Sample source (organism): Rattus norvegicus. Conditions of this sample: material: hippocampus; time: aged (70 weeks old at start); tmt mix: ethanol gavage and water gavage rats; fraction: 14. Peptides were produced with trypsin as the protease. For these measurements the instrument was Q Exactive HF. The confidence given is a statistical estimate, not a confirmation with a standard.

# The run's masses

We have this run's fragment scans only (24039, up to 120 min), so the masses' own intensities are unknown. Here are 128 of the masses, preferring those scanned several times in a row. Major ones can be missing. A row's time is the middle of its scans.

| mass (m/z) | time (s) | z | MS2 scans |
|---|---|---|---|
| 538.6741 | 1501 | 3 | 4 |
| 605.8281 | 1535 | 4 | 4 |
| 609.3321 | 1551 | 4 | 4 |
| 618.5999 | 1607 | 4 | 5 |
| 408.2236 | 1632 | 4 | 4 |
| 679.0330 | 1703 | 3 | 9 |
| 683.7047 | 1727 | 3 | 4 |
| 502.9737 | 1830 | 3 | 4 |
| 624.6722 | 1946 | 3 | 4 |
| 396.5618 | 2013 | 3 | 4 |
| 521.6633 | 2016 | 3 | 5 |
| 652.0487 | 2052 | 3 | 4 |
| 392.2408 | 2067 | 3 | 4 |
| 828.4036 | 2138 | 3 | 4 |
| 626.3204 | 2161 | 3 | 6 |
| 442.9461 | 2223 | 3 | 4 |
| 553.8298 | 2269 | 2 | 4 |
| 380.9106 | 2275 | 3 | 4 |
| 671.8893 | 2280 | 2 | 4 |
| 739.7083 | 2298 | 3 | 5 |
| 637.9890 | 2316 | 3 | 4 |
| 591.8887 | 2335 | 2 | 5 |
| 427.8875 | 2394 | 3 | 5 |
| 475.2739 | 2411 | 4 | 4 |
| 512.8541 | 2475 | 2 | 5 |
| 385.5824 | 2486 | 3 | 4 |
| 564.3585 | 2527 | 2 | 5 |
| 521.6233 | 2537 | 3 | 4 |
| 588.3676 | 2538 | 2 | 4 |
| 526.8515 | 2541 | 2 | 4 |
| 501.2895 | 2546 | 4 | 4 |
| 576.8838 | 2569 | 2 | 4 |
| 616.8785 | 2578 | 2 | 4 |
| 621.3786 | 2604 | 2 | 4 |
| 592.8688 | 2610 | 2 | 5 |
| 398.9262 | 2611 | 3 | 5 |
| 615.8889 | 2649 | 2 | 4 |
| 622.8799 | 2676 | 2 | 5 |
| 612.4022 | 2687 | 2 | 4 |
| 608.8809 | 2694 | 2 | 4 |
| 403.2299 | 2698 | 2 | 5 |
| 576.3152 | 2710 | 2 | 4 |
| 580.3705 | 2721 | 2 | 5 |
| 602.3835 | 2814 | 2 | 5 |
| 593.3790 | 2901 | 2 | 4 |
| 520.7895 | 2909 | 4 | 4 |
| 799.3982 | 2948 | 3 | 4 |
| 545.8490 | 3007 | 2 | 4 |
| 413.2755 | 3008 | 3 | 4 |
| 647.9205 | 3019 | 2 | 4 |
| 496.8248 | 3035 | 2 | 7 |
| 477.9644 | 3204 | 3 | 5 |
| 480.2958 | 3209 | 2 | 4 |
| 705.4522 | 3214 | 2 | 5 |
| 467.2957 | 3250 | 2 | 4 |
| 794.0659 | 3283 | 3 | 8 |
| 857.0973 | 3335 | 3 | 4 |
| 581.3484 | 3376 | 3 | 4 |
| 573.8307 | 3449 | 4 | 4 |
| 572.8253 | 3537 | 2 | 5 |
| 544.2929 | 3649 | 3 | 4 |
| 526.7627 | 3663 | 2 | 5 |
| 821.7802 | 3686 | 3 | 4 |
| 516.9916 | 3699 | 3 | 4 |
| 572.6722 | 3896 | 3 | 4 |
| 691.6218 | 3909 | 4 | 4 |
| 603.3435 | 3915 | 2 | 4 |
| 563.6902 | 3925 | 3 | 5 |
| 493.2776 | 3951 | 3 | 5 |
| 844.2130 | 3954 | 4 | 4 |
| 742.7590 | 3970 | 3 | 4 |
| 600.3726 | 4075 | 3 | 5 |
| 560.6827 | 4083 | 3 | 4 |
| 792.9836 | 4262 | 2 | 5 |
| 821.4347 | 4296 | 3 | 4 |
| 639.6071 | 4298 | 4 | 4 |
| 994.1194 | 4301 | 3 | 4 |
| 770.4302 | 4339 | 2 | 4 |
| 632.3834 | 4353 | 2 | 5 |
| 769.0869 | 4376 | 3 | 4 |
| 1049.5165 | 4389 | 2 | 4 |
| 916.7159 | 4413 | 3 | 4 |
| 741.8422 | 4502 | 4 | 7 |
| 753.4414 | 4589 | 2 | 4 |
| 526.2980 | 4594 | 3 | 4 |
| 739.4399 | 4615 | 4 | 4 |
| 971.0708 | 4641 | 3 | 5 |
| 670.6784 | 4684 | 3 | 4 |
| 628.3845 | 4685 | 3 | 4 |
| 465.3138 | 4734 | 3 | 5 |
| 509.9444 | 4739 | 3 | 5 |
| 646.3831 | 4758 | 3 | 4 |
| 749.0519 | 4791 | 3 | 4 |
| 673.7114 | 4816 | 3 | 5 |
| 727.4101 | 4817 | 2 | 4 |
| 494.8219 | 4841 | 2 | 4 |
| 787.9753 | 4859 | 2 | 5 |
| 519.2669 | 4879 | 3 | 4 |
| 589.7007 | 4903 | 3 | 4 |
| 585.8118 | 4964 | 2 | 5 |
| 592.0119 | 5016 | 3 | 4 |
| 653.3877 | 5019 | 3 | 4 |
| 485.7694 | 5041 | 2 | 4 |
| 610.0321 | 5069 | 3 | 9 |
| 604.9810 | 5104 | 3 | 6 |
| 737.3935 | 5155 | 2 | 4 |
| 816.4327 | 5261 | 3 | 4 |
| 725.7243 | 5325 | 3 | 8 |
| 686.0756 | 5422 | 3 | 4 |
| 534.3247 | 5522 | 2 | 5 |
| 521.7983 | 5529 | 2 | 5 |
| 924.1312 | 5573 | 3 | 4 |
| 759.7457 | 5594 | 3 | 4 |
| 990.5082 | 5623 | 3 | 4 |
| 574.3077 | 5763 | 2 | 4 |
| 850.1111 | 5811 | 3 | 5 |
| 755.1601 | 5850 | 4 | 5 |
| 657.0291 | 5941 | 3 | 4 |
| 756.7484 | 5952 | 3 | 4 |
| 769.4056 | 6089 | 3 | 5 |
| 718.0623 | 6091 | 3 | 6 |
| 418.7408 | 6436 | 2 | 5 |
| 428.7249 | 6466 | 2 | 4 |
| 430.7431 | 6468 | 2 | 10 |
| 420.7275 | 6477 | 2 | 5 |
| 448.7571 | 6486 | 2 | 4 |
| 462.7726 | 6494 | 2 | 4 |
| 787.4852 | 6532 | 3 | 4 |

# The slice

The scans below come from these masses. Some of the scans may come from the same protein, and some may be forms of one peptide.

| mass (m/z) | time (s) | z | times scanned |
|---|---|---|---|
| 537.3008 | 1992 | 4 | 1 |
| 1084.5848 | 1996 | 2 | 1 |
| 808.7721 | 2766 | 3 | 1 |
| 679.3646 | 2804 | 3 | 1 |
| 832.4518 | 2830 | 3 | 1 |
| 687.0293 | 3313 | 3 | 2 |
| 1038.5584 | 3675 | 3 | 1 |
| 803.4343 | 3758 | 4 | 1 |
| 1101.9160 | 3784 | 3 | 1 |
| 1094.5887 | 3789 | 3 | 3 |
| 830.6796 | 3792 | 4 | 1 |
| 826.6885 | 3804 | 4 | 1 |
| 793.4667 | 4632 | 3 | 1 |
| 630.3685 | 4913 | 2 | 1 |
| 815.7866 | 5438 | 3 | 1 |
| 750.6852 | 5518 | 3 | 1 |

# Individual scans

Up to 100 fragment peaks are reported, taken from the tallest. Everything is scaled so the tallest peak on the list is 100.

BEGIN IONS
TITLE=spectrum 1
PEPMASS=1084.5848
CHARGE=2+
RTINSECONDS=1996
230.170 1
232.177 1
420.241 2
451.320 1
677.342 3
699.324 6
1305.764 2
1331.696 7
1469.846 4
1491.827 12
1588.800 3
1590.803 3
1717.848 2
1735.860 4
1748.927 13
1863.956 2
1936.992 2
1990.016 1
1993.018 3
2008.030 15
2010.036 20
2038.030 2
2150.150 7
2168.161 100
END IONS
Putative peptide: [TMTpro]-DAADGEAK[TMTpro]AEEK[TMTpro], carrying a sodium ion in place of a proton (+21.982 Da) at an undetermined site
Confidence: 40%
Fragment annotation: {"b1": 420.241, "y1": 451.320, "b4": 677.342, "y8": 1491.827, "b10": 1588.800, "b11": 1717.848, "y11": 1748.927, "prec": 2168.161}

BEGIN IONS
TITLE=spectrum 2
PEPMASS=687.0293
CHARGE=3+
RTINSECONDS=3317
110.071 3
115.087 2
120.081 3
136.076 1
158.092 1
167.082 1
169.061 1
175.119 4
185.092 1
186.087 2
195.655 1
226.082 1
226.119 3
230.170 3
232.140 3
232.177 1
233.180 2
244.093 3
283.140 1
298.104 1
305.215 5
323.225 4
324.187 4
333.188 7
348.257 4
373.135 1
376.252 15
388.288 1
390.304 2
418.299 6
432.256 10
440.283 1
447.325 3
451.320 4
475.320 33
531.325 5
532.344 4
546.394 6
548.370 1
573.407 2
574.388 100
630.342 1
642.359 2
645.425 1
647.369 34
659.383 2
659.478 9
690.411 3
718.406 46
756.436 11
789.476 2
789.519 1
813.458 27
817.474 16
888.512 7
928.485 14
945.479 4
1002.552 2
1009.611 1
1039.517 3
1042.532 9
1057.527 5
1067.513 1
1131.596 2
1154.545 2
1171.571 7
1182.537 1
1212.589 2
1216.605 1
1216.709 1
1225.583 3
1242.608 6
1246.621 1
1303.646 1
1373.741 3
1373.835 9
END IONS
Putative peptide: [TMTpro]-INDAVANEDGPQVVTGR
Confidence: 99%
Fragment annotation: {"y1-NH3": 158.092, "y1": 175.119, "internal-AN": 186.087, "internal-NE-H2O": 226.082, "internal-PQ": 226.119, "y2": 232.140, "internal-NE": 244.093, "internal-GPQ": 283.140, "intact tag": 305.215, "y3": 333.188, "a1": 390.304, "b1": 418.299, "y4": 432.256, "y5": 531.325, "b2": 532.344, "b3-NH3": 630.342, "y6-NH3": 642.359, "b3": 647.369, "y6": 659.383, "a4": 690.411, "b4": 718.406, "y7": 756.436, "a5": 789.476, "y8": 813.458, "b5": 817.474, "b6": 888.512, "y9": 928.485, "b7": 1002.552, "y10-H2O": 1039.517, "y10": 1057.527, "b8": 1131.596, "y11-NH3": 1154.545, "y11": 1171.571, "y12-NH3": 1225.583, "y12": 1242.608, "b9": 1246.621, "b10": 1303.646}

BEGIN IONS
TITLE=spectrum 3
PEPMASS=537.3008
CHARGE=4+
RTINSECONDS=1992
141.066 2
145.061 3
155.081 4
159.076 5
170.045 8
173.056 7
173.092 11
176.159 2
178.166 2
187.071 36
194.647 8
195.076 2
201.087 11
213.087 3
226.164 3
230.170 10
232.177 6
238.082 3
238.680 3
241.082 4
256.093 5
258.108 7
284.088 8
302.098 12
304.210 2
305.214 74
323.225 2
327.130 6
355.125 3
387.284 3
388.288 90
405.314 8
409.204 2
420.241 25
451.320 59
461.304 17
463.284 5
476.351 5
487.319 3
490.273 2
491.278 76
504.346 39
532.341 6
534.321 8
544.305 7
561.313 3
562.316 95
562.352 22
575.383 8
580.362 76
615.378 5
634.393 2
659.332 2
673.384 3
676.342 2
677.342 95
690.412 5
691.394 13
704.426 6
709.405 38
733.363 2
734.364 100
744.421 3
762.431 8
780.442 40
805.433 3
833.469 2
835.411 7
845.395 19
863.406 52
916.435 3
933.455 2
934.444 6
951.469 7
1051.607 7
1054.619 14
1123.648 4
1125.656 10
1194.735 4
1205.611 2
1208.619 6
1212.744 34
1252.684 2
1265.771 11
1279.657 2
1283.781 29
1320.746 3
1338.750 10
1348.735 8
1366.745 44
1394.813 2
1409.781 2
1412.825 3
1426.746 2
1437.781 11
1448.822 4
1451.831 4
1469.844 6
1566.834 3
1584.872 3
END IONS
Putative peptide: [TMTpro]-DAADGEAK[TMTpro]AEEK[TMTpro]
Confidence: 99%
Fragment annotation: {"internal-DG-CO": 145.061, "internal-AD-CO": 159.076, "internal-DG": 173.056, "internal-EA-CO": 173.092, "internal-AD": 187.071, "internal-EA": 201.087, "y1++": 226.164, "internal-AAD": 258.108, "internal-DGE-H2O": 284.088, "internal-DGE": 302.098, "intact tag": 305.214, "b1": 420.241, "y1": 451.320, "a2": 463.284, "internal-AK[TMTpro]-CO": 476.351, "b2": 491.278, "internal-AK[TMTpro]": 504.346, "a3": 534.321, "b3-H2O": 544.305, "b3": 562.316, "y2-H2O": 562.352, "internal-AK[TMTpro]A": 575.383, "y2": 580.362, "b4-H2O": 659.332, "b4": 677.342, "internal-GEAK[TMTpro]": 690.412, "y3-H2O": 691.394, "internal-EAK[TMTpro]A": 704.426, "y3": 709.405, "b5": 734.364, "y4-H2O": 762.431, "y4": 780.442, "a6": 835.411, "b6-H2O": 845.395, "b6": 863.406, "b7-H2O": 916.435, "b7": 934.444, "y5-H2O": 1194.735, "y5": 1212.744, "y6-H2O": 1265.771, "y6": 1283.781, "a8": 1338.750, "b8-H2O": 1348.735, "b8": 1366.745, "y7-H2O": 1394.813, "a9": 1409.781, "y7": 1412.825, "b9": 1437.781, "y8-H2O": 1451.831, "y8": 1469.844, "b10": 1566.834, "y9": 1584.872}

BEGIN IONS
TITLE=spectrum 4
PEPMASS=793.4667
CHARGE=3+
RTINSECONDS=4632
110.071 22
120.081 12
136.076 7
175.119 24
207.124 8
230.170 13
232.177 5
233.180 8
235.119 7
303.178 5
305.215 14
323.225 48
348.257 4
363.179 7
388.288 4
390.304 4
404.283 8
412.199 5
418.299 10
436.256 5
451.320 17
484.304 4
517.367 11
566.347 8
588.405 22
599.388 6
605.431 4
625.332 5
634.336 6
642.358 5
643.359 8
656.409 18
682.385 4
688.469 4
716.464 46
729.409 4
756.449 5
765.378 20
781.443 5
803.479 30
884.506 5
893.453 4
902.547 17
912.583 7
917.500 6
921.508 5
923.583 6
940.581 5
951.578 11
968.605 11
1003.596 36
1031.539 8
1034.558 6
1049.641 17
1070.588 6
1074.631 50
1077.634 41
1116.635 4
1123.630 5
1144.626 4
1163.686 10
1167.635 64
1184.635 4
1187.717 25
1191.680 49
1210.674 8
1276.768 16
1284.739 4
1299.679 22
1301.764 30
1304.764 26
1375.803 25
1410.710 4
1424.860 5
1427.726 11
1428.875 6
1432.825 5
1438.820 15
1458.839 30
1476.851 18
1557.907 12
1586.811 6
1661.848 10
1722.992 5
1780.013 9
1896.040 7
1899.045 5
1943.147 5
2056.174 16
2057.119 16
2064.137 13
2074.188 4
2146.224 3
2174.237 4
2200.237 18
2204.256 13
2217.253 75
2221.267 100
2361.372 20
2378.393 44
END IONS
Putative peptide: unknown

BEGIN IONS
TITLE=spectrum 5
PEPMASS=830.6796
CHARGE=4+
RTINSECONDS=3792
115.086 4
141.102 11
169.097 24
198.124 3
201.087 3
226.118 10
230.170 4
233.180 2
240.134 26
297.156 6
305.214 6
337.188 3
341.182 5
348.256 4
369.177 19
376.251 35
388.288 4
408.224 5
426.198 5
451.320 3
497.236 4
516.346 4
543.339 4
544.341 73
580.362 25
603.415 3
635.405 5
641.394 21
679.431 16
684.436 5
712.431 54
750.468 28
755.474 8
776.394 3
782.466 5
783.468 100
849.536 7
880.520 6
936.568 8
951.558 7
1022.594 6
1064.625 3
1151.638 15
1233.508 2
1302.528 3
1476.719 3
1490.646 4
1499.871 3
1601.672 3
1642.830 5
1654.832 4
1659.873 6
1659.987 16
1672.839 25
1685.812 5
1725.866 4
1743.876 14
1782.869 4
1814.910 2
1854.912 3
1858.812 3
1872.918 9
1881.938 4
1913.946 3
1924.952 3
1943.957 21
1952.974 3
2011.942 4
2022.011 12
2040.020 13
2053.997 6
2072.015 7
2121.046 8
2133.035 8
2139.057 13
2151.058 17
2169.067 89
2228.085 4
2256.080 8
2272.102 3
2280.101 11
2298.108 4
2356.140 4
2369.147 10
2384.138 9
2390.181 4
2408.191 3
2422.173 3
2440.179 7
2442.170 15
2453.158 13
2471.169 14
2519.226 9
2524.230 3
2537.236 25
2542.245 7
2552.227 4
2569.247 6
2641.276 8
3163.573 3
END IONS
Putative peptide: [TMTpro]-APAPAAPAAEPQAEAPVASSEQSVAVK[TMTpro]E with a calcium ion in place of two protons (+37.947 Da); the site is not settled
Confidence: 90%
Fragment annotation: {"internal-PA-CO": 141.102, "internal-PA": 169.097, "internal-PQ-CO": 198.124, "internal-AE": 201.087, "internal-PQ": 226.118, "internal-APA": 240.134, "internal-PQA": 297.156, "intact tag": 305.214, "internal-PAPA": 337.188, "a1": 348.256, "internal-PAAE": 369.177, "b1": 376.251, "internal-PAPAA": 408.224, "internal-AEPQ": 426.198, "a3": 516.346, "b3": 544.341, "y2": 580.362, "internal-AVK[TMTpro]": 603.415, "b4": 641.394, "y3": 679.431, "a5": 684.436, "b5": 712.431, "y4": 750.468, "a6": 755.474, "b6": 783.468, "y5": 849.536, "b7": 880.520, "y6": 936.568, "b8": 951.558, "b9": 1022.594, "y7": 1064.625, "b10": 1151.638, "b15": 1685.812, "b16": 1782.869, "y15-H2O": 1854.912, "y15": 1872.918, "b17": 1881.938, "y16": 1943.957, "b18": 1952.974, "b19": 2040.020, "y17-H2O": 2053.997, "y17": 2072.015, "y18-H2O": 2151.058, "y18": 2169.067, "a21": 2228.085, "b21": 2256.080, "y19-H2O": 2280.101, "y19": 2298.108, "a22": 2356.140, "y20": 2369.147, "b22": 2384.138, "y21-H2O": 2422.173, "y21": 2440.179, "b23-H2O": 2453.158, "b23": 2471.169, "y22-H2O": 2519.226, "y22": 2537.236, "b24-H2O": 2552.227, "b25": 2641.276}

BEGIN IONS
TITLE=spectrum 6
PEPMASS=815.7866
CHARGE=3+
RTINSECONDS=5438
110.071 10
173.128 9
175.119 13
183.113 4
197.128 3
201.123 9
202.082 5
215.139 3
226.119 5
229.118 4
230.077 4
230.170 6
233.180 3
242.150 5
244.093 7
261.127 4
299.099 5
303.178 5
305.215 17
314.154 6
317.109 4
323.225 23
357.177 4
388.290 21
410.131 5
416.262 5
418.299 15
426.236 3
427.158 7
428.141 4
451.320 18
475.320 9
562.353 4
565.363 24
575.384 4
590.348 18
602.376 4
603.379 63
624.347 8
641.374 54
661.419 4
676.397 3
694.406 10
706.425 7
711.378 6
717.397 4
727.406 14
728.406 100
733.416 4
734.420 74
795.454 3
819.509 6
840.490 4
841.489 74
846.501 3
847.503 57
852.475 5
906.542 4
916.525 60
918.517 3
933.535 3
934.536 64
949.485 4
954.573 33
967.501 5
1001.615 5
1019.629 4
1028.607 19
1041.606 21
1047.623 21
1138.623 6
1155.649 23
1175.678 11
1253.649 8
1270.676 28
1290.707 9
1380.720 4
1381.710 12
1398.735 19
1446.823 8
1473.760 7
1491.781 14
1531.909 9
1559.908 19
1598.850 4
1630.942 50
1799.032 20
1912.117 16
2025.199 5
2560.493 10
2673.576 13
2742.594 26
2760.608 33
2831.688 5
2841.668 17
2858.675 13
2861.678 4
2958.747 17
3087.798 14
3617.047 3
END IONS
Putative peptide: [TMTpro]-IGQMLSIQDNSLISPQLQR
Confidence: 99%
Fragment annotation: {"internal-LS-CO": 173.128, "y1": 175.119, "internal-LS-H2O": 183.113, "internal-LS": 201.123, "internal-NS": 202.082, "internal-PQ": 226.119, "internal-DN": 230.077, "internal-IQ": 242.150, "internal-QD": 244.093, "internal-DNS-H2O": 299.099, "y2": 303.178, "intact tag": 305.215, "internal-DNS": 317.109, "internal-IQD": 357.177, "y3": 416.262, "b1": 418.299, "internal-ISPQ": 426.236, "b2": 475.320, "a3": 575.384, "b3": 603.379, "y5-NH3": 624.347, "y5": 641.374, "a4": 706.425, "y6-NH3": 711.378, "b4-NH3": 717.397, "y6": 728.406, "b4": 734.420, "a5": 819.509, "y7": 841.489, "b5": 847.503, "a6": 906.542, "b6-H2O": 916.525, "b6": 934.536, "y8": 954.573, "a7": 1019.629, "y9": 1041.606, "b7": 1047.623, "y10-NH3": 1138.623, "y10": 1155.649, "b8": 1175.678, "y11-NH3": 1253.649, "y11": 1270.676, "b9": 1290.707, "y12-H2O": 1380.720, "y12-NH3": 1381.710, "y12": 1398.735, "b11-H2O": 1473.760, "b11": 1491.781, "y14": 1598.850}

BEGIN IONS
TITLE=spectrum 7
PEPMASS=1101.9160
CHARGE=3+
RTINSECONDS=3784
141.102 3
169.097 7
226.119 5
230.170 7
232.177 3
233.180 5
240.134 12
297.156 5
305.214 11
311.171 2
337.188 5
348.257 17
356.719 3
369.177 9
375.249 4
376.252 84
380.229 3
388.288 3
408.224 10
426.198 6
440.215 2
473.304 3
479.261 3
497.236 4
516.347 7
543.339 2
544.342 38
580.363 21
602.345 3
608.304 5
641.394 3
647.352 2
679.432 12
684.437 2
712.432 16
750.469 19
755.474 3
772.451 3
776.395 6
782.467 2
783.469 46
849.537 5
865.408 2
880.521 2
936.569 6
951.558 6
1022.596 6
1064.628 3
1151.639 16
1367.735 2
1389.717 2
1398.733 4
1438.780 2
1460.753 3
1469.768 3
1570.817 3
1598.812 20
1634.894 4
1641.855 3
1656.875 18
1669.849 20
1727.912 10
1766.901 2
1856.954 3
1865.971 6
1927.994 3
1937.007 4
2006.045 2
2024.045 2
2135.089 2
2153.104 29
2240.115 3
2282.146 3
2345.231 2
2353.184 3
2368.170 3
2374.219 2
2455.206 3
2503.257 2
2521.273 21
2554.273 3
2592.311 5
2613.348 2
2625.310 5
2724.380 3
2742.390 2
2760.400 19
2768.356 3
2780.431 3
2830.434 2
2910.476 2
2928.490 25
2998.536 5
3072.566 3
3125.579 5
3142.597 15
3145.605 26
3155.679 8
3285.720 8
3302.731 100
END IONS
Relative to scan 5, this peptide measures about 15.96 Da lighter. Recurring here: scan 5's b9, b10, y2, y3, y4, y5, y6 and y7. Moved by the same mass: that scan's b15 to 1669.849, b16 to 1766.901, b17 to 1865.971, b18 to 1937.007, b19 to 2024.045.
Putative peptide: [TMTpro]-APAPAAPAAEPQAEAPVASSEQSVAVK[TMTpro]E + a sodium ion in place of a proton (+21.982 Da) (site open)
Confidence: 90%
Fragment annotation: {"internal-PA-CO": 141.102, "internal-PA": 169.097, "internal-PQ": 226.119, "internal-APA": 240.134, "internal-PQA": 297.156, "intact tag": 305.214, "internal-APAA": 311.171, "internal-PAPA": 337.188, "a1": 348.257, "internal-PAAE": 369.177, "b1": 376.252, "internal-PAPAA": 408.224, "internal-AEPQ": 426.198, "b2": 473.304, "internal-PAAPAA": 479.261, "a3": 516.347, "b3": 544.342, "y2": 580.363, "b4": 641.394, "y3": 679.432, "a5": 684.437, "b5": 712.432, "y4": 750.469, "a6": 755.474, "b6": 783.469, "y5": 849.537, "b7": 880.521, "y6": 936.569, "b8": 951.558, "b9": 1022.596, "y7": 1064.628, "b10": 1151.639, "y10": 1367.735, "y11": 1438.780, "a14": 1570.817, "b14": 1598.812, "y13": 1634.894, "a15": 1641.855, "b15": 1669.849, "b16": 1766.901, "y15": 1856.954, "b17": 1865.971, "y16": 1927.994, "b18": 1937.007, "b19-H2O": 2006.045, "b19": 2024.045, "y18-H2O": 2135.089, "y18": 2153.104, "b21": 2240.115, "y19": 2282.146, "y20": 2353.184, "b22": 2368.170, "b23": 2455.206, "y22-H2O": 2503.257, "y22": 2521.273, "b24": 2554.273, "y23": 2592.311, "b25": 2625.310, "b26": 2724.380, "y25-H2O": 2742.390, "y25": 2760.400, "y27-H2O": 2910.476, "y27": 2928.490}

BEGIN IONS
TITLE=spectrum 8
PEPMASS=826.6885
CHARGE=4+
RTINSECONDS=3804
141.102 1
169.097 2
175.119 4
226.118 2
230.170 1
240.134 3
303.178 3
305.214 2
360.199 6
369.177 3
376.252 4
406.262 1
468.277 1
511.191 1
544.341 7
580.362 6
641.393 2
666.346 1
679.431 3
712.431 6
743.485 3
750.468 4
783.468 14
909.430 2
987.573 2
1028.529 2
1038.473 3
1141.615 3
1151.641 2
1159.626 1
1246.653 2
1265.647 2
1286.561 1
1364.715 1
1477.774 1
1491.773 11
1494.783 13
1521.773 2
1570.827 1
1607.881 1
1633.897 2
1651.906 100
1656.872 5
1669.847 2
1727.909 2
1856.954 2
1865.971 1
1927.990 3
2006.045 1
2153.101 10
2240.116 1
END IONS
The same neutral mass as scan 7, in a different charge state and at about the same time. Shared peaks include scan 7's b17, b21, y2, y3, y4, y15, y16 and y18.
Putative peptide: [TMTpro]-APAPAAPAAEPQAEAPVASSEQSVAVK[TMTpro]E, carrying a sodium ion in place of a proton (+21.982 Da) at an undetermined site
Confidence: 90%
Fragment annotation: {"internal-APA": 240.134, "intact tag": 305.214, "internal-PAAE": 369.177, "b1": 376.252, "b3": 544.341, "y2": 580.362, "b4": 641.393, "y3": 679.431, "b5": 712.431, "y4": 750.468, "b6": 783.468, "y17++": 1028.529, "b10": 1151.641, "b15": 1669.847, "y15": 1856.954, "b17": 1865.971, "y16": 1927.990, "b19-H2O": 2006.045, "y18": 2153.101, "b21": 2240.116}

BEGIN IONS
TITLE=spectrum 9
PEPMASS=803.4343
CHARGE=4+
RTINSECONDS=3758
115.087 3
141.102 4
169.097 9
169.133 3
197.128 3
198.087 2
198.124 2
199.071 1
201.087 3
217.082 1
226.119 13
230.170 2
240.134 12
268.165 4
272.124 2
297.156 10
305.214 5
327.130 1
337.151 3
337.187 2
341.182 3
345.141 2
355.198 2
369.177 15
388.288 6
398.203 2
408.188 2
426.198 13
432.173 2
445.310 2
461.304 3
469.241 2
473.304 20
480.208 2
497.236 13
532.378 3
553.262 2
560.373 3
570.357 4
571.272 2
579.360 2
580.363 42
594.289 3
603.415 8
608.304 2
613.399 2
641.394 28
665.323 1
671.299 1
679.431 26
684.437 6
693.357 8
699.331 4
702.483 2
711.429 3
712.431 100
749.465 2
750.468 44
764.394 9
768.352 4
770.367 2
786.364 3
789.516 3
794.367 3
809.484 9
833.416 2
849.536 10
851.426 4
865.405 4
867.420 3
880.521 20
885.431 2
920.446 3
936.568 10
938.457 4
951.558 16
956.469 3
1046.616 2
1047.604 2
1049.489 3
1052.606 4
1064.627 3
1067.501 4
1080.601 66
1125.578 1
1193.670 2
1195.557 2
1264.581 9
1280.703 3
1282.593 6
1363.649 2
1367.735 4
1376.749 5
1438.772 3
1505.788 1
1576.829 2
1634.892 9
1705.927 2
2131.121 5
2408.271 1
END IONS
Against scan 8, this peptide measures about 93.02 Da lighter. The peaks in common include that scan's y2, y3 and y4. Moved by the same mass: that scan's b15 to 1576.829 (b14 here).
Putative peptide: [TMTpro]-PAPAAPAAEPQAEAPVASSEQSVAVK[TMTpro]E
Confidence: 99%
Fragment annotation: {"internal-AP-CO": 141.102, "internal-AP": 169.097, "internal-PV-CO": 169.133, "internal-PV": 197.128, "internal-PQ-CO": 198.124, "internal-SE-H2O": 199.071, "internal-AE": 201.087, "internal-SE": 217.082, "internal-PQ": 226.119, "internal-APA": 240.134, "internal-APV": 268.165, "internal-AAE": 272.124, "internal-PQA": 297.156, "intact tag": 305.214, "internal-SEQ-H2O": 327.130, "internal-PAAP": 337.187, "internal-SEQ": 345.141, "internal-PVAS": 355.198, "internal-PAAE": 369.177, "internal-AEPQ": 426.198, "internal-SSEQ": 432.173, "a2": 445.310, "b2": 473.304, "internal-PQAEA": 497.236, "internal-VK[TMTpro]": 532.378, "b3": 570.357, "internal-PVASSE": 571.272, "y2": 580.363, "internal-PAAEPQ": 594.289, "internal-AVK[TMTpro]": 603.415, "a4": 613.399, "b4": 641.394, "y3": 679.431, "a5": 684.437, "internal-VAVK[TMTpro]": 702.483, "b5": 712.431, "y4": 750.468, "b6": 809.484, "y5": 849.536, "b7": 880.521, "y6": 936.568, "b8": 951.558, "y7-H2O": 1046.616, "y7-NH3": 1047.604, "a9": 1052.606, "y7": 1064.627, "b9": 1080.601, "y8": 1193.670, "y9": 1280.703, "y10": 1367.735, "b12": 1376.749, "y11": 1438.772, "b13": 1505.788, "b14": 1576.829, "y13": 1634.892, "y14": 1705.927, "y18": 2131.121}

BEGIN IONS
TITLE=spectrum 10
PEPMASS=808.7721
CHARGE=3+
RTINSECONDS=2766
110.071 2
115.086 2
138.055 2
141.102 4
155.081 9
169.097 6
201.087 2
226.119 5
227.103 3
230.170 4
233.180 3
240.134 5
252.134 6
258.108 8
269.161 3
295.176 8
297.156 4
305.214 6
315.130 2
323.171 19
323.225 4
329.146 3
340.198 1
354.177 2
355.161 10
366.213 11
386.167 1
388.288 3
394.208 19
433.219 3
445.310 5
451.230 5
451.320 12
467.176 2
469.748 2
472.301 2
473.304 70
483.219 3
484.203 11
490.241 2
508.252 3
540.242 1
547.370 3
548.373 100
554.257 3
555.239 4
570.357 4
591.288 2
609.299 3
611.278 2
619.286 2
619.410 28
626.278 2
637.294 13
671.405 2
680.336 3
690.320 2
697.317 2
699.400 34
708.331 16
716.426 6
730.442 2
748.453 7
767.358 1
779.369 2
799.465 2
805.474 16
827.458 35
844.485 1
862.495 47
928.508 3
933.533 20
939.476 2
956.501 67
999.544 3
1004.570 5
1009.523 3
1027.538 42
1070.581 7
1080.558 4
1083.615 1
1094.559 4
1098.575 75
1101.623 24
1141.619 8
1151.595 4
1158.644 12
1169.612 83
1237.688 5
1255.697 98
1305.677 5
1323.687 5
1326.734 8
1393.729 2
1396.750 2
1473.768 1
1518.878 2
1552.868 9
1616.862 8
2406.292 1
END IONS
Putative peptide: [TMTpro]-PAPEQEAAAPGPAAGGEAPK[TMTpro]
Confidence: 99%
Fragment annotation: {"internal-AP-CO": 141.102, "internal-PG": 155.081, "internal-AP": 169.097, "internal-EA": 201.087, "internal-APG": 226.119, "internal-PE": 227.103, "internal-AAP": 240.134, "internal-PGP": 252.134, "internal-EQ": 258.108, "internal-AAPG": 297.156, "intact tag": 305.214, "internal-AGGE": 315.130, "internal-APGP": 323.171, "internal-QEA": 329.146, "internal-PAAGG": 354.177, "internal-PEQ": 355.161, "y4-NH3++": 366.213, "internal-PGPAA": 394.208, "a2": 445.310, "internal-PGPAAG": 451.230, "y1": 451.320, "b2": 473.304, "internal-PAAGGE": 483.219, "internal-PEQE": 484.203, "y2": 548.373, "internal-PEQEA": 555.239, "b3": 570.357, "y3": 619.410, "internal-PEQEAA": 626.278, "a4": 671.405, "b4": 699.400, "y4-H2O": 730.442, "y4": 748.453, "a5": 799.465, "y5": 805.474, "b5": 827.458, "y6-H2O": 844.485, "y6": 862.495, "a6": 928.508, "y7": 933.533, "b6-NH3": 939.476, "b6": 956.501, "a7": 999.544, "y8": 1004.570, "b7-H2O": 1009.523, "b7": 1027.538, "a8": 1070.581, "b8-H2O": 1080.558, "y9-H2O": 1083.615, "b8": 1098.575, "y9": 1101.623, "y10-NH3": 1141.619, "b9-H2O": 1151.595, "y10": 1158.644, "b9": 1169.612, "y11-H2O": 1237.688, "y11": 1255.697, "b11-H2O": 1305.677, "b11": 1323.687, "y12": 1326.734, "b13-H2O": 1473.768}

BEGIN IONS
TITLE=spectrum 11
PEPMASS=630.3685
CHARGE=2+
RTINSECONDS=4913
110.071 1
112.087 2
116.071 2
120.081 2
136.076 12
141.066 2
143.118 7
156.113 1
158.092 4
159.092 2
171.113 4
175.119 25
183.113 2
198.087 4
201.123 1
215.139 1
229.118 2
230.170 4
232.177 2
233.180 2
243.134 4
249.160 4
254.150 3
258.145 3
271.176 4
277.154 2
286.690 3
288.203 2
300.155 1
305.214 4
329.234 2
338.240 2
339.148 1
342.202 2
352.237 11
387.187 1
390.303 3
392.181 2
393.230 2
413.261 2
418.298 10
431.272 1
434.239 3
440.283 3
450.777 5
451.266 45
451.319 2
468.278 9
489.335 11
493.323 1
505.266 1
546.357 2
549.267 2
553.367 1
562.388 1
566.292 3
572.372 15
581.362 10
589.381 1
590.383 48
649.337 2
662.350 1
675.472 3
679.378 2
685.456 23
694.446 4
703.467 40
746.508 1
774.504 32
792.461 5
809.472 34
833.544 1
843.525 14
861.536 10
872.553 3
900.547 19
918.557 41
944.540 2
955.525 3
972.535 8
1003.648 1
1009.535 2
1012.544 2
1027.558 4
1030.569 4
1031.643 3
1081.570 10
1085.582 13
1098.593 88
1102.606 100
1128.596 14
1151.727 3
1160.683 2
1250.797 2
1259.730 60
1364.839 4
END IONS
Putative peptide: [TMTpro]-YILDYLR
Confidence: 99%
Fragment annotation: {"imm. R-NH3": 112.087, "imm. Y": 136.076, "y1-NH3": 158.092, "y1": 175.119, "y2-NH3": 271.176, "y2": 288.203, "intact tag": 305.214, "internal-ILD": 342.202, "internal-LDY": 392.181, "y3-NH3": 434.239, "a1": 440.283, "y3": 451.266, "b1": 468.278, "internal-ILDY": 505.266, "y4-NH3": 549.267, "a2": 553.367, "y4": 566.292, "b2": 581.362, "y5-NH3": 662.350, "y5": 679.378, "b3": 694.446, "y6": 792.461, "b4": 809.472, "a5": 944.540, "b5": 972.535, "prec": 1259.730}

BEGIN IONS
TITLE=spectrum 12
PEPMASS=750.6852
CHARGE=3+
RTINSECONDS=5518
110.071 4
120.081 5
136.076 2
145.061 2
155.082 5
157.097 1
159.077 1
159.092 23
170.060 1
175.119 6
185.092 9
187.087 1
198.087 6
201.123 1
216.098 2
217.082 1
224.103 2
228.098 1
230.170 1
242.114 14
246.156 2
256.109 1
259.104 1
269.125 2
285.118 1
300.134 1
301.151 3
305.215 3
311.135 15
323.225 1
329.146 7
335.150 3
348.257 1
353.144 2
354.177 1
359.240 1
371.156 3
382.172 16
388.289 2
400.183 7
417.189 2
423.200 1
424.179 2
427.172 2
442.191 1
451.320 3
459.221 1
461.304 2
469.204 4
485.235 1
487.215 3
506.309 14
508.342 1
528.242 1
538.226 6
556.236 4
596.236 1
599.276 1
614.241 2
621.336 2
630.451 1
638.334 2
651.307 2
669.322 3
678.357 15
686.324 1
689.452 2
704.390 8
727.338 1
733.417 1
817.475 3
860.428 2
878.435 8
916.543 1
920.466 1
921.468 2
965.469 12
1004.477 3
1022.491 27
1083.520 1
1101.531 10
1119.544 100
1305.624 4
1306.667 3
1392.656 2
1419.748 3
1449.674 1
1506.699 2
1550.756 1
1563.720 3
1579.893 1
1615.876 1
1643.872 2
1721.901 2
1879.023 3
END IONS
Putative peptide: [Acetyl]-AAGSASSLGGGSWPGSEAGDFLAR
Confidence: 99%
Fragment annotation: {"imm. F": 120.081, "internal-GS": 145.061, "internal-PG": 155.082, "a2": 157.097, "internal-SA": 159.077, "imm. W": 159.092, "y1": 175.119, "b2": 185.092, "internal-AGS-H2O": 198.087, "internal-SL": 201.123, "internal-AGS": 216.098, "internal-SE": 217.082, "b3-H2O": 224.103, "b3": 242.114, "y2": 246.156, "internal-GGGS": 259.104, "a4": 301.151, "b4-H2O": 311.135, "b4": 329.146, "y3": 359.240, "internal-PGSE": 371.156, "b5-H2O": 382.172, "b5": 400.183, "internal-PGSEA": 442.191, "a6": 459.221, "b6-H2O": 469.204, "b6": 487.215, "y4": 506.309, "b7-H2O": 556.236, "y5": 621.336, "b8-H2O": 669.322, "y6": 678.357, "y8-H2O": 860.428, "y8": 878.435, "y9": 965.469, "y10-H2O": 1004.477, "y10": 1022.491, "y11-H2O": 1101.531, "y11": 1119.544, "y12": 1305.624, "y13": 1392.656, "y14": 1449.674, "y15": 1506.699, "y16": 1563.720}

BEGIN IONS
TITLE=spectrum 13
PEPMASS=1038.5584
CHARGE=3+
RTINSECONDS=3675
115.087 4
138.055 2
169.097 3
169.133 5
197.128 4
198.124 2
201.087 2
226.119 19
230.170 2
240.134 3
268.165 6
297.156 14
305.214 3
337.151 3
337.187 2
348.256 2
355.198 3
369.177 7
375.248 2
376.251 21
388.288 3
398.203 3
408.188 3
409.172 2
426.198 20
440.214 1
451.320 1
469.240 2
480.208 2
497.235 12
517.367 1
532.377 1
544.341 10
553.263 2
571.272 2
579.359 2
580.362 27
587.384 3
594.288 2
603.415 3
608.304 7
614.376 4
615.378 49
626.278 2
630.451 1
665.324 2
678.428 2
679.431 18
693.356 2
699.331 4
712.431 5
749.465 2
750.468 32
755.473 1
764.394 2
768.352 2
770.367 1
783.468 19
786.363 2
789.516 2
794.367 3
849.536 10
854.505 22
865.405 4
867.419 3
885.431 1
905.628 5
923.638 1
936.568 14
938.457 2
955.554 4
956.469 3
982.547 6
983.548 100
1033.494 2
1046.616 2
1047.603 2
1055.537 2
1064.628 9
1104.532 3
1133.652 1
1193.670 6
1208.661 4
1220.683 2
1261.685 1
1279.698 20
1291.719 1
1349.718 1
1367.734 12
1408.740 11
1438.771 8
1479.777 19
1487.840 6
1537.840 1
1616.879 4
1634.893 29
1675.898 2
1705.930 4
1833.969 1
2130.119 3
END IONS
Against scan 9, this peptide measures about 97.05 Da lighter. Shared peaks include that scan's y5, y6, y7, y8, y10, y11, y13 and y14. Shifted by that mass: that scan's b2 to 376.251 (b1 here), b4 to 544.341 (b3 here), b5 to 615.378 (b4 here), b6 to 712.431 (b5 here), b7 to 783.468 (b6 here).
Putative peptide: [TMTpro]-APAAPAAEPQAEAPVASSEQSVAVK[TMTpro]E
Confidence: 99%
Fragment annotation: {"internal-PA": 169.097, "internal-PV-CO": 169.133, "internal-PV": 197.128, "internal-PQ-CO": 198.124, "internal-AE": 201.087, "internal-PQ": 226.119, "internal-PAA": 240.134, "internal-APV": 268.165, "internal-PQA": 297.156, "intact tag": 305.214, "internal-PAAP": 337.187, "a1": 348.256, "internal-PVAS": 355.198, "internal-PAAE": 369.177, "b1": 376.251, "internal-AEPQ": 426.198, "internal-PQAEA": 497.235, "internal-VK[TMTpro]": 532.377, "b3": 544.341, "internal-PVASSE": 571.272, "y2": 580.362, "a4": 587.384, "internal-PAAEPQ": 594.288, "internal-AVK[TMTpro]": 603.415, "b4": 615.378, "y3": 679.431, "b5": 712.431, "y4": 750.468, "a6": 755.473, "b6": 783.468, "y5": 849.536, "b7": 854.505, "y6": 936.568, "a8": 955.554, "b8": 983.548, "y7-H2O": 1046.616, "y7-NH3": 1047.603, "y7": 1064.628, "y8": 1193.670, "b10": 1208.661, "b11-H2O": 1261.685, "b11": 1279.698, "y10-H2O": 1349.718, "y10": 1367.734, "b12": 1408.740, "y11": 1438.771, "b13": 1479.777, "y12": 1537.840, "y13-H2O": 1616.879, "y13": 1634.893, "b15": 1675.898, "y14": 1705.930, "b17": 1833.969}

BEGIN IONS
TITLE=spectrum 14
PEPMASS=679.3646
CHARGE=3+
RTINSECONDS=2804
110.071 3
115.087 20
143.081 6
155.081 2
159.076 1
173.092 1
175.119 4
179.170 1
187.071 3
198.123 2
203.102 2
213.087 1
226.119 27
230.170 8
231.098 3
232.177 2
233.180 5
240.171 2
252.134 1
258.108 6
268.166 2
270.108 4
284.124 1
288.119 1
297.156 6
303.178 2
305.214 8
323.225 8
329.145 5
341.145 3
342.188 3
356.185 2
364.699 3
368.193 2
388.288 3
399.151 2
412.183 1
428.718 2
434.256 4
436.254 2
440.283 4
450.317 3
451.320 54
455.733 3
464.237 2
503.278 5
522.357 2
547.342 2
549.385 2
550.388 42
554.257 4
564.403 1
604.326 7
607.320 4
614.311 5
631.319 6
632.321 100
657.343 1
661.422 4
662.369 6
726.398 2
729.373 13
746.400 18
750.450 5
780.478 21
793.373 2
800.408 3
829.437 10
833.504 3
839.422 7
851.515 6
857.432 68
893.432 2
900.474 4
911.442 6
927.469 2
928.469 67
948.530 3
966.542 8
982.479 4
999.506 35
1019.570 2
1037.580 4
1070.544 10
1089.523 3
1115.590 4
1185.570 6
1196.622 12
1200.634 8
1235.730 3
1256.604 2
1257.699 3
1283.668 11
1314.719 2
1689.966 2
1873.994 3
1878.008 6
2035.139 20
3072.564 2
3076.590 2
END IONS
Putative peptide: [TMTpro]-ES[Dehydrated]EPQAAADATEVK[TMTpro]
Confidence: 60%
Close rivals: [TMTpro]-ESE[Dehydrated]PQAAADATEVK[TMTpro] (prob. 25%)
The peaks do not settle the modification site.
Fragment annotation, assuming the first: {"internal-AA-CO": 115.087, "internal-AA": 143.081, "internal-AT-H2O": 155.081, "internal-AD-CO": 159.076, "internal-AT": 173.092, "internal-AD": 187.071, "internal-PQ-CO": 198.123, "internal-TE-CO": 203.102, "internal-TE-H2O": 213.087, "internal-PQ": 226.119, "internal-TE": 231.098, "internal-AAD": 258.108, "internal-DAT-H2O": 270.108, "internal-DAT": 288.119, "internal-PQA": 297.156, "intact tag": 305.214, "internal-AAAD": 329.145, "internal-PQAA": 368.193, "b1": 434.256, "y1": 451.320, "b2": 503.278, "y2": 550.388, "internal-PQAAAD": 554.257, "a3": 604.326, "b3-H2O": 614.311, "b3": 632.321, "y3-H2O": 661.422, "b4": 729.373, "y4": 780.478, "a5": 829.437, "y5-H2O": 833.504, "b5-H2O": 839.422, "y5": 851.515, "b5": 857.432, "a6": 900.474, "b6-NH3": 911.442, "b6": 928.469, "y6-H2O": 948.530, "y6": 966.542, "b7-NH3": 982.479, "b7": 999.506, "y7-H2O": 1019.570, "y7": 1037.580, "b8": 1070.544, "b9": 1185.570, "b10": 1256.604}

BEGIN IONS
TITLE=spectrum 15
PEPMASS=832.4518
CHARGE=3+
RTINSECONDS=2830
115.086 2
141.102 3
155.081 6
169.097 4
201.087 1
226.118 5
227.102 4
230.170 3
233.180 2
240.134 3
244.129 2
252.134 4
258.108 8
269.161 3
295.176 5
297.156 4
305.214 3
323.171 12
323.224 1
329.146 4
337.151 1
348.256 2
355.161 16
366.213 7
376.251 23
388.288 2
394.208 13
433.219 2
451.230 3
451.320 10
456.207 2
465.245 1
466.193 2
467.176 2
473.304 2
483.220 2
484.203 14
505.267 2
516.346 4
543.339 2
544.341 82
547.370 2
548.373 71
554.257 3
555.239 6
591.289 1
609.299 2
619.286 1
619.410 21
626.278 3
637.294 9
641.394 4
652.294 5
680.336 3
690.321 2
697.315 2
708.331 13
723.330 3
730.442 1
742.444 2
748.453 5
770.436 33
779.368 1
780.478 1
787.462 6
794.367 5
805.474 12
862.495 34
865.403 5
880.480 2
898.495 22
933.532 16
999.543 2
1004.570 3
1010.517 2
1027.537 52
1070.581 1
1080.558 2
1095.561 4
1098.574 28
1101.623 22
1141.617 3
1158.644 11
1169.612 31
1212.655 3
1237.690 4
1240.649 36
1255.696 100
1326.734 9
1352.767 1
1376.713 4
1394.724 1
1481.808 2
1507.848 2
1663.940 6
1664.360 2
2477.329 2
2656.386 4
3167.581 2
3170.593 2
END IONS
Against scan 10, the neutral mass is about 71.04 Da heavier. Shared peaks include scan 10's y5, y6, y7, y8, y9, y10, y11 and y12. Moved by the same mass: scan 10's b2 to 544.341 (b3 here), b3 to 641.394 (b4 here), b4 to 770.436 (b5 here), b5 to 898.495 (b6 here), b6 to 1027.537 (b7 here).
Putative peptide: [TMTpro]-APAPEQEAAAPGPAAGGEAPK[TMTpro]
Confidence: 99%
Fragment annotation: {"internal-PA-CO": 141.102, "internal-PG": 155.081, "internal-PA": 169.097, "internal-EA": 201.087, "internal-APG": 226.118, "internal-PE": 227.102, "internal-AAP": 240.134, "internal-PGP": 252.134, "internal-EQ": 258.108, "internal-AAPG": 297.156, "intact tag": 305.214, "internal-APGP": 323.171, "internal-QEA": 329.146, "internal-PEQ-H2O": 337.151, "a1": 348.256, "internal-PEQ": 355.161, "y4-NH3++": 366.213, "b1": 376.251, "internal-PGPAA": 394.208, "internal-PGPAAG": 451.230, "y1": 451.320, "b2": 473.304, "internal-PAAGGE": 483.220, "internal-PEQE": 484.203, "a3": 516.346, "b3": 544.341, "y2": 548.373, "internal-PEQEA": 555.239, "y3": 619.410, "internal-PEQEAA": 626.278, "b4": 641.394, "internal-PAPEQE": 652.294, "y4-H2O": 730.442, "a5": 742.444, "y4": 748.453, "b5": 770.436, "y5-H2O": 787.462, "y5": 805.474, "y6": 862.495, "b6-H2O": 880.480, "b6": 898.495, "y7": 933.532, "a7": 999.543, "y8": 1004.570, "b7-NH3": 1010.517, "b7": 1027.537, "a8": 1070.581, "b8-H2O": 1080.558, "b8": 1098.574, "y9": 1101.623, "y10-NH3": 1141.617, "y10": 1158.644, "b9": 1169.612, "a10": 1212.655, "y11-H2O": 1237.690, "b10": 1240.649, "y11": 1255.696, "y12": 1326.734, "b12-H2O": 1376.713, "b12": 1394.724}

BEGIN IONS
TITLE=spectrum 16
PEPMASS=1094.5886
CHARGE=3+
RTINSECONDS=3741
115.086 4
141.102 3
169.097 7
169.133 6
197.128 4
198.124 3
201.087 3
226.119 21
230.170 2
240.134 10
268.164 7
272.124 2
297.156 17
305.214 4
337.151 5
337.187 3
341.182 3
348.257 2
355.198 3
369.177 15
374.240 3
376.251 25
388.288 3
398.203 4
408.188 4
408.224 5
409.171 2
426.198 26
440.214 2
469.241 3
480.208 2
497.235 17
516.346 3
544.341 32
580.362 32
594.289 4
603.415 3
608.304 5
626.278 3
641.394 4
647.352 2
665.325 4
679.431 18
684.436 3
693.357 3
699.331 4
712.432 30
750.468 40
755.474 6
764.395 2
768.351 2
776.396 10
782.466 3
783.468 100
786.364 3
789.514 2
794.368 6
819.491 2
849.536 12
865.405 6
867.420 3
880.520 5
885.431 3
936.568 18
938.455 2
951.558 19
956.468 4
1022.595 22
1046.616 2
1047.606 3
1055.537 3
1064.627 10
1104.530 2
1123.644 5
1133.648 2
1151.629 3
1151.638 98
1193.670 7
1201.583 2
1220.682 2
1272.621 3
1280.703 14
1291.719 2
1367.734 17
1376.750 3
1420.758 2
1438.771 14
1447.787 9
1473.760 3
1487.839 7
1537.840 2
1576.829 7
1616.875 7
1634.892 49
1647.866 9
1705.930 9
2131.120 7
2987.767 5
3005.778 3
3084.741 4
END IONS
Relative to scan 8, the neutral mass is about 21.98 Da lighter. Shared peaks include that scan's b3, b4, b5, b6, b10, y2, y3 and y4. Moved by the same mass: that scan's b15 to 1647.866, y18 to 2131.120.
Putative peptide: [TMTpro]-APAPAAPAAEPQAEAPVASSEQSVAVK[TMTpro]E
Confidence: 99%
Fragment annotation: {"internal-PA-CO": 141.102, "internal-PA": 169.097, "internal-PV-CO": 169.133, "internal-PV": 197.128, "internal-PQ-CO": 198.124, "internal-AE": 201.087, "internal-PQ": 226.119, "internal-APA": 240.134, "internal-APV": 268.164, "internal-AAE": 272.124, "internal-PQA": 297.156, "intact tag": 305.214, "internal-PAPA": 337.187, "a1": 348.257, "internal-PVAS": 355.198, "internal-PAAE": 369.177, "b1": 376.251, "internal-PAPAA": 408.224, "internal-AEPQ": 426.198, "internal-PQAEA": 497.235, "a3": 516.346, "b3": 544.341, "y2": 580.362, "internal-PAAEPQ": 594.289, "internal-AVK[TMTpro]": 603.415, "b4": 641.394, "y3": 679.431, "a5": 684.436, "b5": 712.432, "y4": 750.468, "a6": 755.474, "b6": 783.468, "y5": 849.536, "b7": 880.520, "y6": 936.568, "b8": 951.558, "b9": 1022.595, "y7-H2O": 1046.616, "y7-NH3": 1047.606, "y7": 1064.627, "a10": 1123.644, "b10": 1151.638, "y8": 1193.670, "y9": 1280.703, "y10": 1367.734, "b12": 1376.750, "y11-H2O": 1420.758, "y11": 1438.771, "b13": 1447.787, "y12": 1537.840, "b14": 1576.829, "y13-H2O": 1616.875, "y13": 1634.892, "b15": 1647.866, "y14": 1705.930, "y18": 2131.120}

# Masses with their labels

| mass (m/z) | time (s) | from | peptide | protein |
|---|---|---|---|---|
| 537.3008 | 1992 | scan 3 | [TMTpro]-DAADGEAK[TMTpro]AEEK[TMTpro] | Basp1 |
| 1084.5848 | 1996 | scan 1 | [TMTpro]-DAADGEAK[TMTpro]AEEK[TMTpro] and a sodium ion in place of a proton (+21.982 Da), position not fixed by the fragments (only a guess) | Basp1, if the peptide is right |
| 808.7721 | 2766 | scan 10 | [TMTpro]-PAPEQEAAAPGPAAGGEAPK[TMTpro] | Basp1 |
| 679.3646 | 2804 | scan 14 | [TMTpro]-ES[Dehydrated]EPQAAADATEVK[TMTpro] (site uncertain) | Basp1 |
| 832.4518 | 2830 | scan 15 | [TMTpro]-APAPEQEAAAPGPAAGGEAPK[TMTpro] | Basp1 |
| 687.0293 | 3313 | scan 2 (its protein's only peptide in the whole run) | [TMTpro]-INDAVANEDGPQVVTGR | Pitpnm2 (rests on one peptide) |
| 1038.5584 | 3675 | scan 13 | [TMTpro]-APAAPAAEPQAEAPVASSEQSVAVK[TMTpro]E | Basp1 |
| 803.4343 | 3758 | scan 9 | [TMTpro]-PAPAAPAAEPQAEAPVASSEQSVAVK[TMTpro]E | Basp1 |
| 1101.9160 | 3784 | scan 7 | [TMTpro]-APAPAAPAAEPQAEAPVASSEQSVAVK[TMTpro]E with a sodium ion in place of a proton (+21.982 Da); the site is not settled | Basp1 |
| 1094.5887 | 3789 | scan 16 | [TMTpro]-APAPAAPAAEPQAEAPVASSEQSVAVK[TMTpro]E | Basp1 |
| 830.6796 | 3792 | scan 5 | [TMTpro]-APAPAAPAAEPQAEAPVASSEQSVAVK[TMTpro]E with a calcium ion in place of two protons (+37.947 Da) (unlocalised) | Basp1 |
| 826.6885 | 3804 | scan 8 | [TMTpro]-APAPAAPAAEPQAEAPVASSEQSVAVK[TMTpro]E with a sodium ion in place of a proton (+21.982 Da); the site is not settled | Basp1 |
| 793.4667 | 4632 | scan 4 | not assigned | - |
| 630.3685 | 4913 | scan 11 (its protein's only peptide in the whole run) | [TMTpro]-YILDYLR | Kctd16 (rests on one peptide) |
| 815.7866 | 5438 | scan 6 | [TMTpro]-IGQMLSIQDNSLISPQLQR | Coq8b |
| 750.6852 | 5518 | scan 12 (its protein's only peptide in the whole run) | [Acetyl]-AAGSASSLGGGSWPGSEAGDFLAR | F8a1 (rests on one peptide) |

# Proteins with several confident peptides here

- Scans 3, 5, 7, 8, 9, 10, 13, 14, 15 and 16: 7 peptides of Brain acid soluble protein 1 (Basp1, Q05175). These scans cover residues 39-52, 61-72, 102-122 and 193-220 of its 220 residues. Scan 1 may belong here too.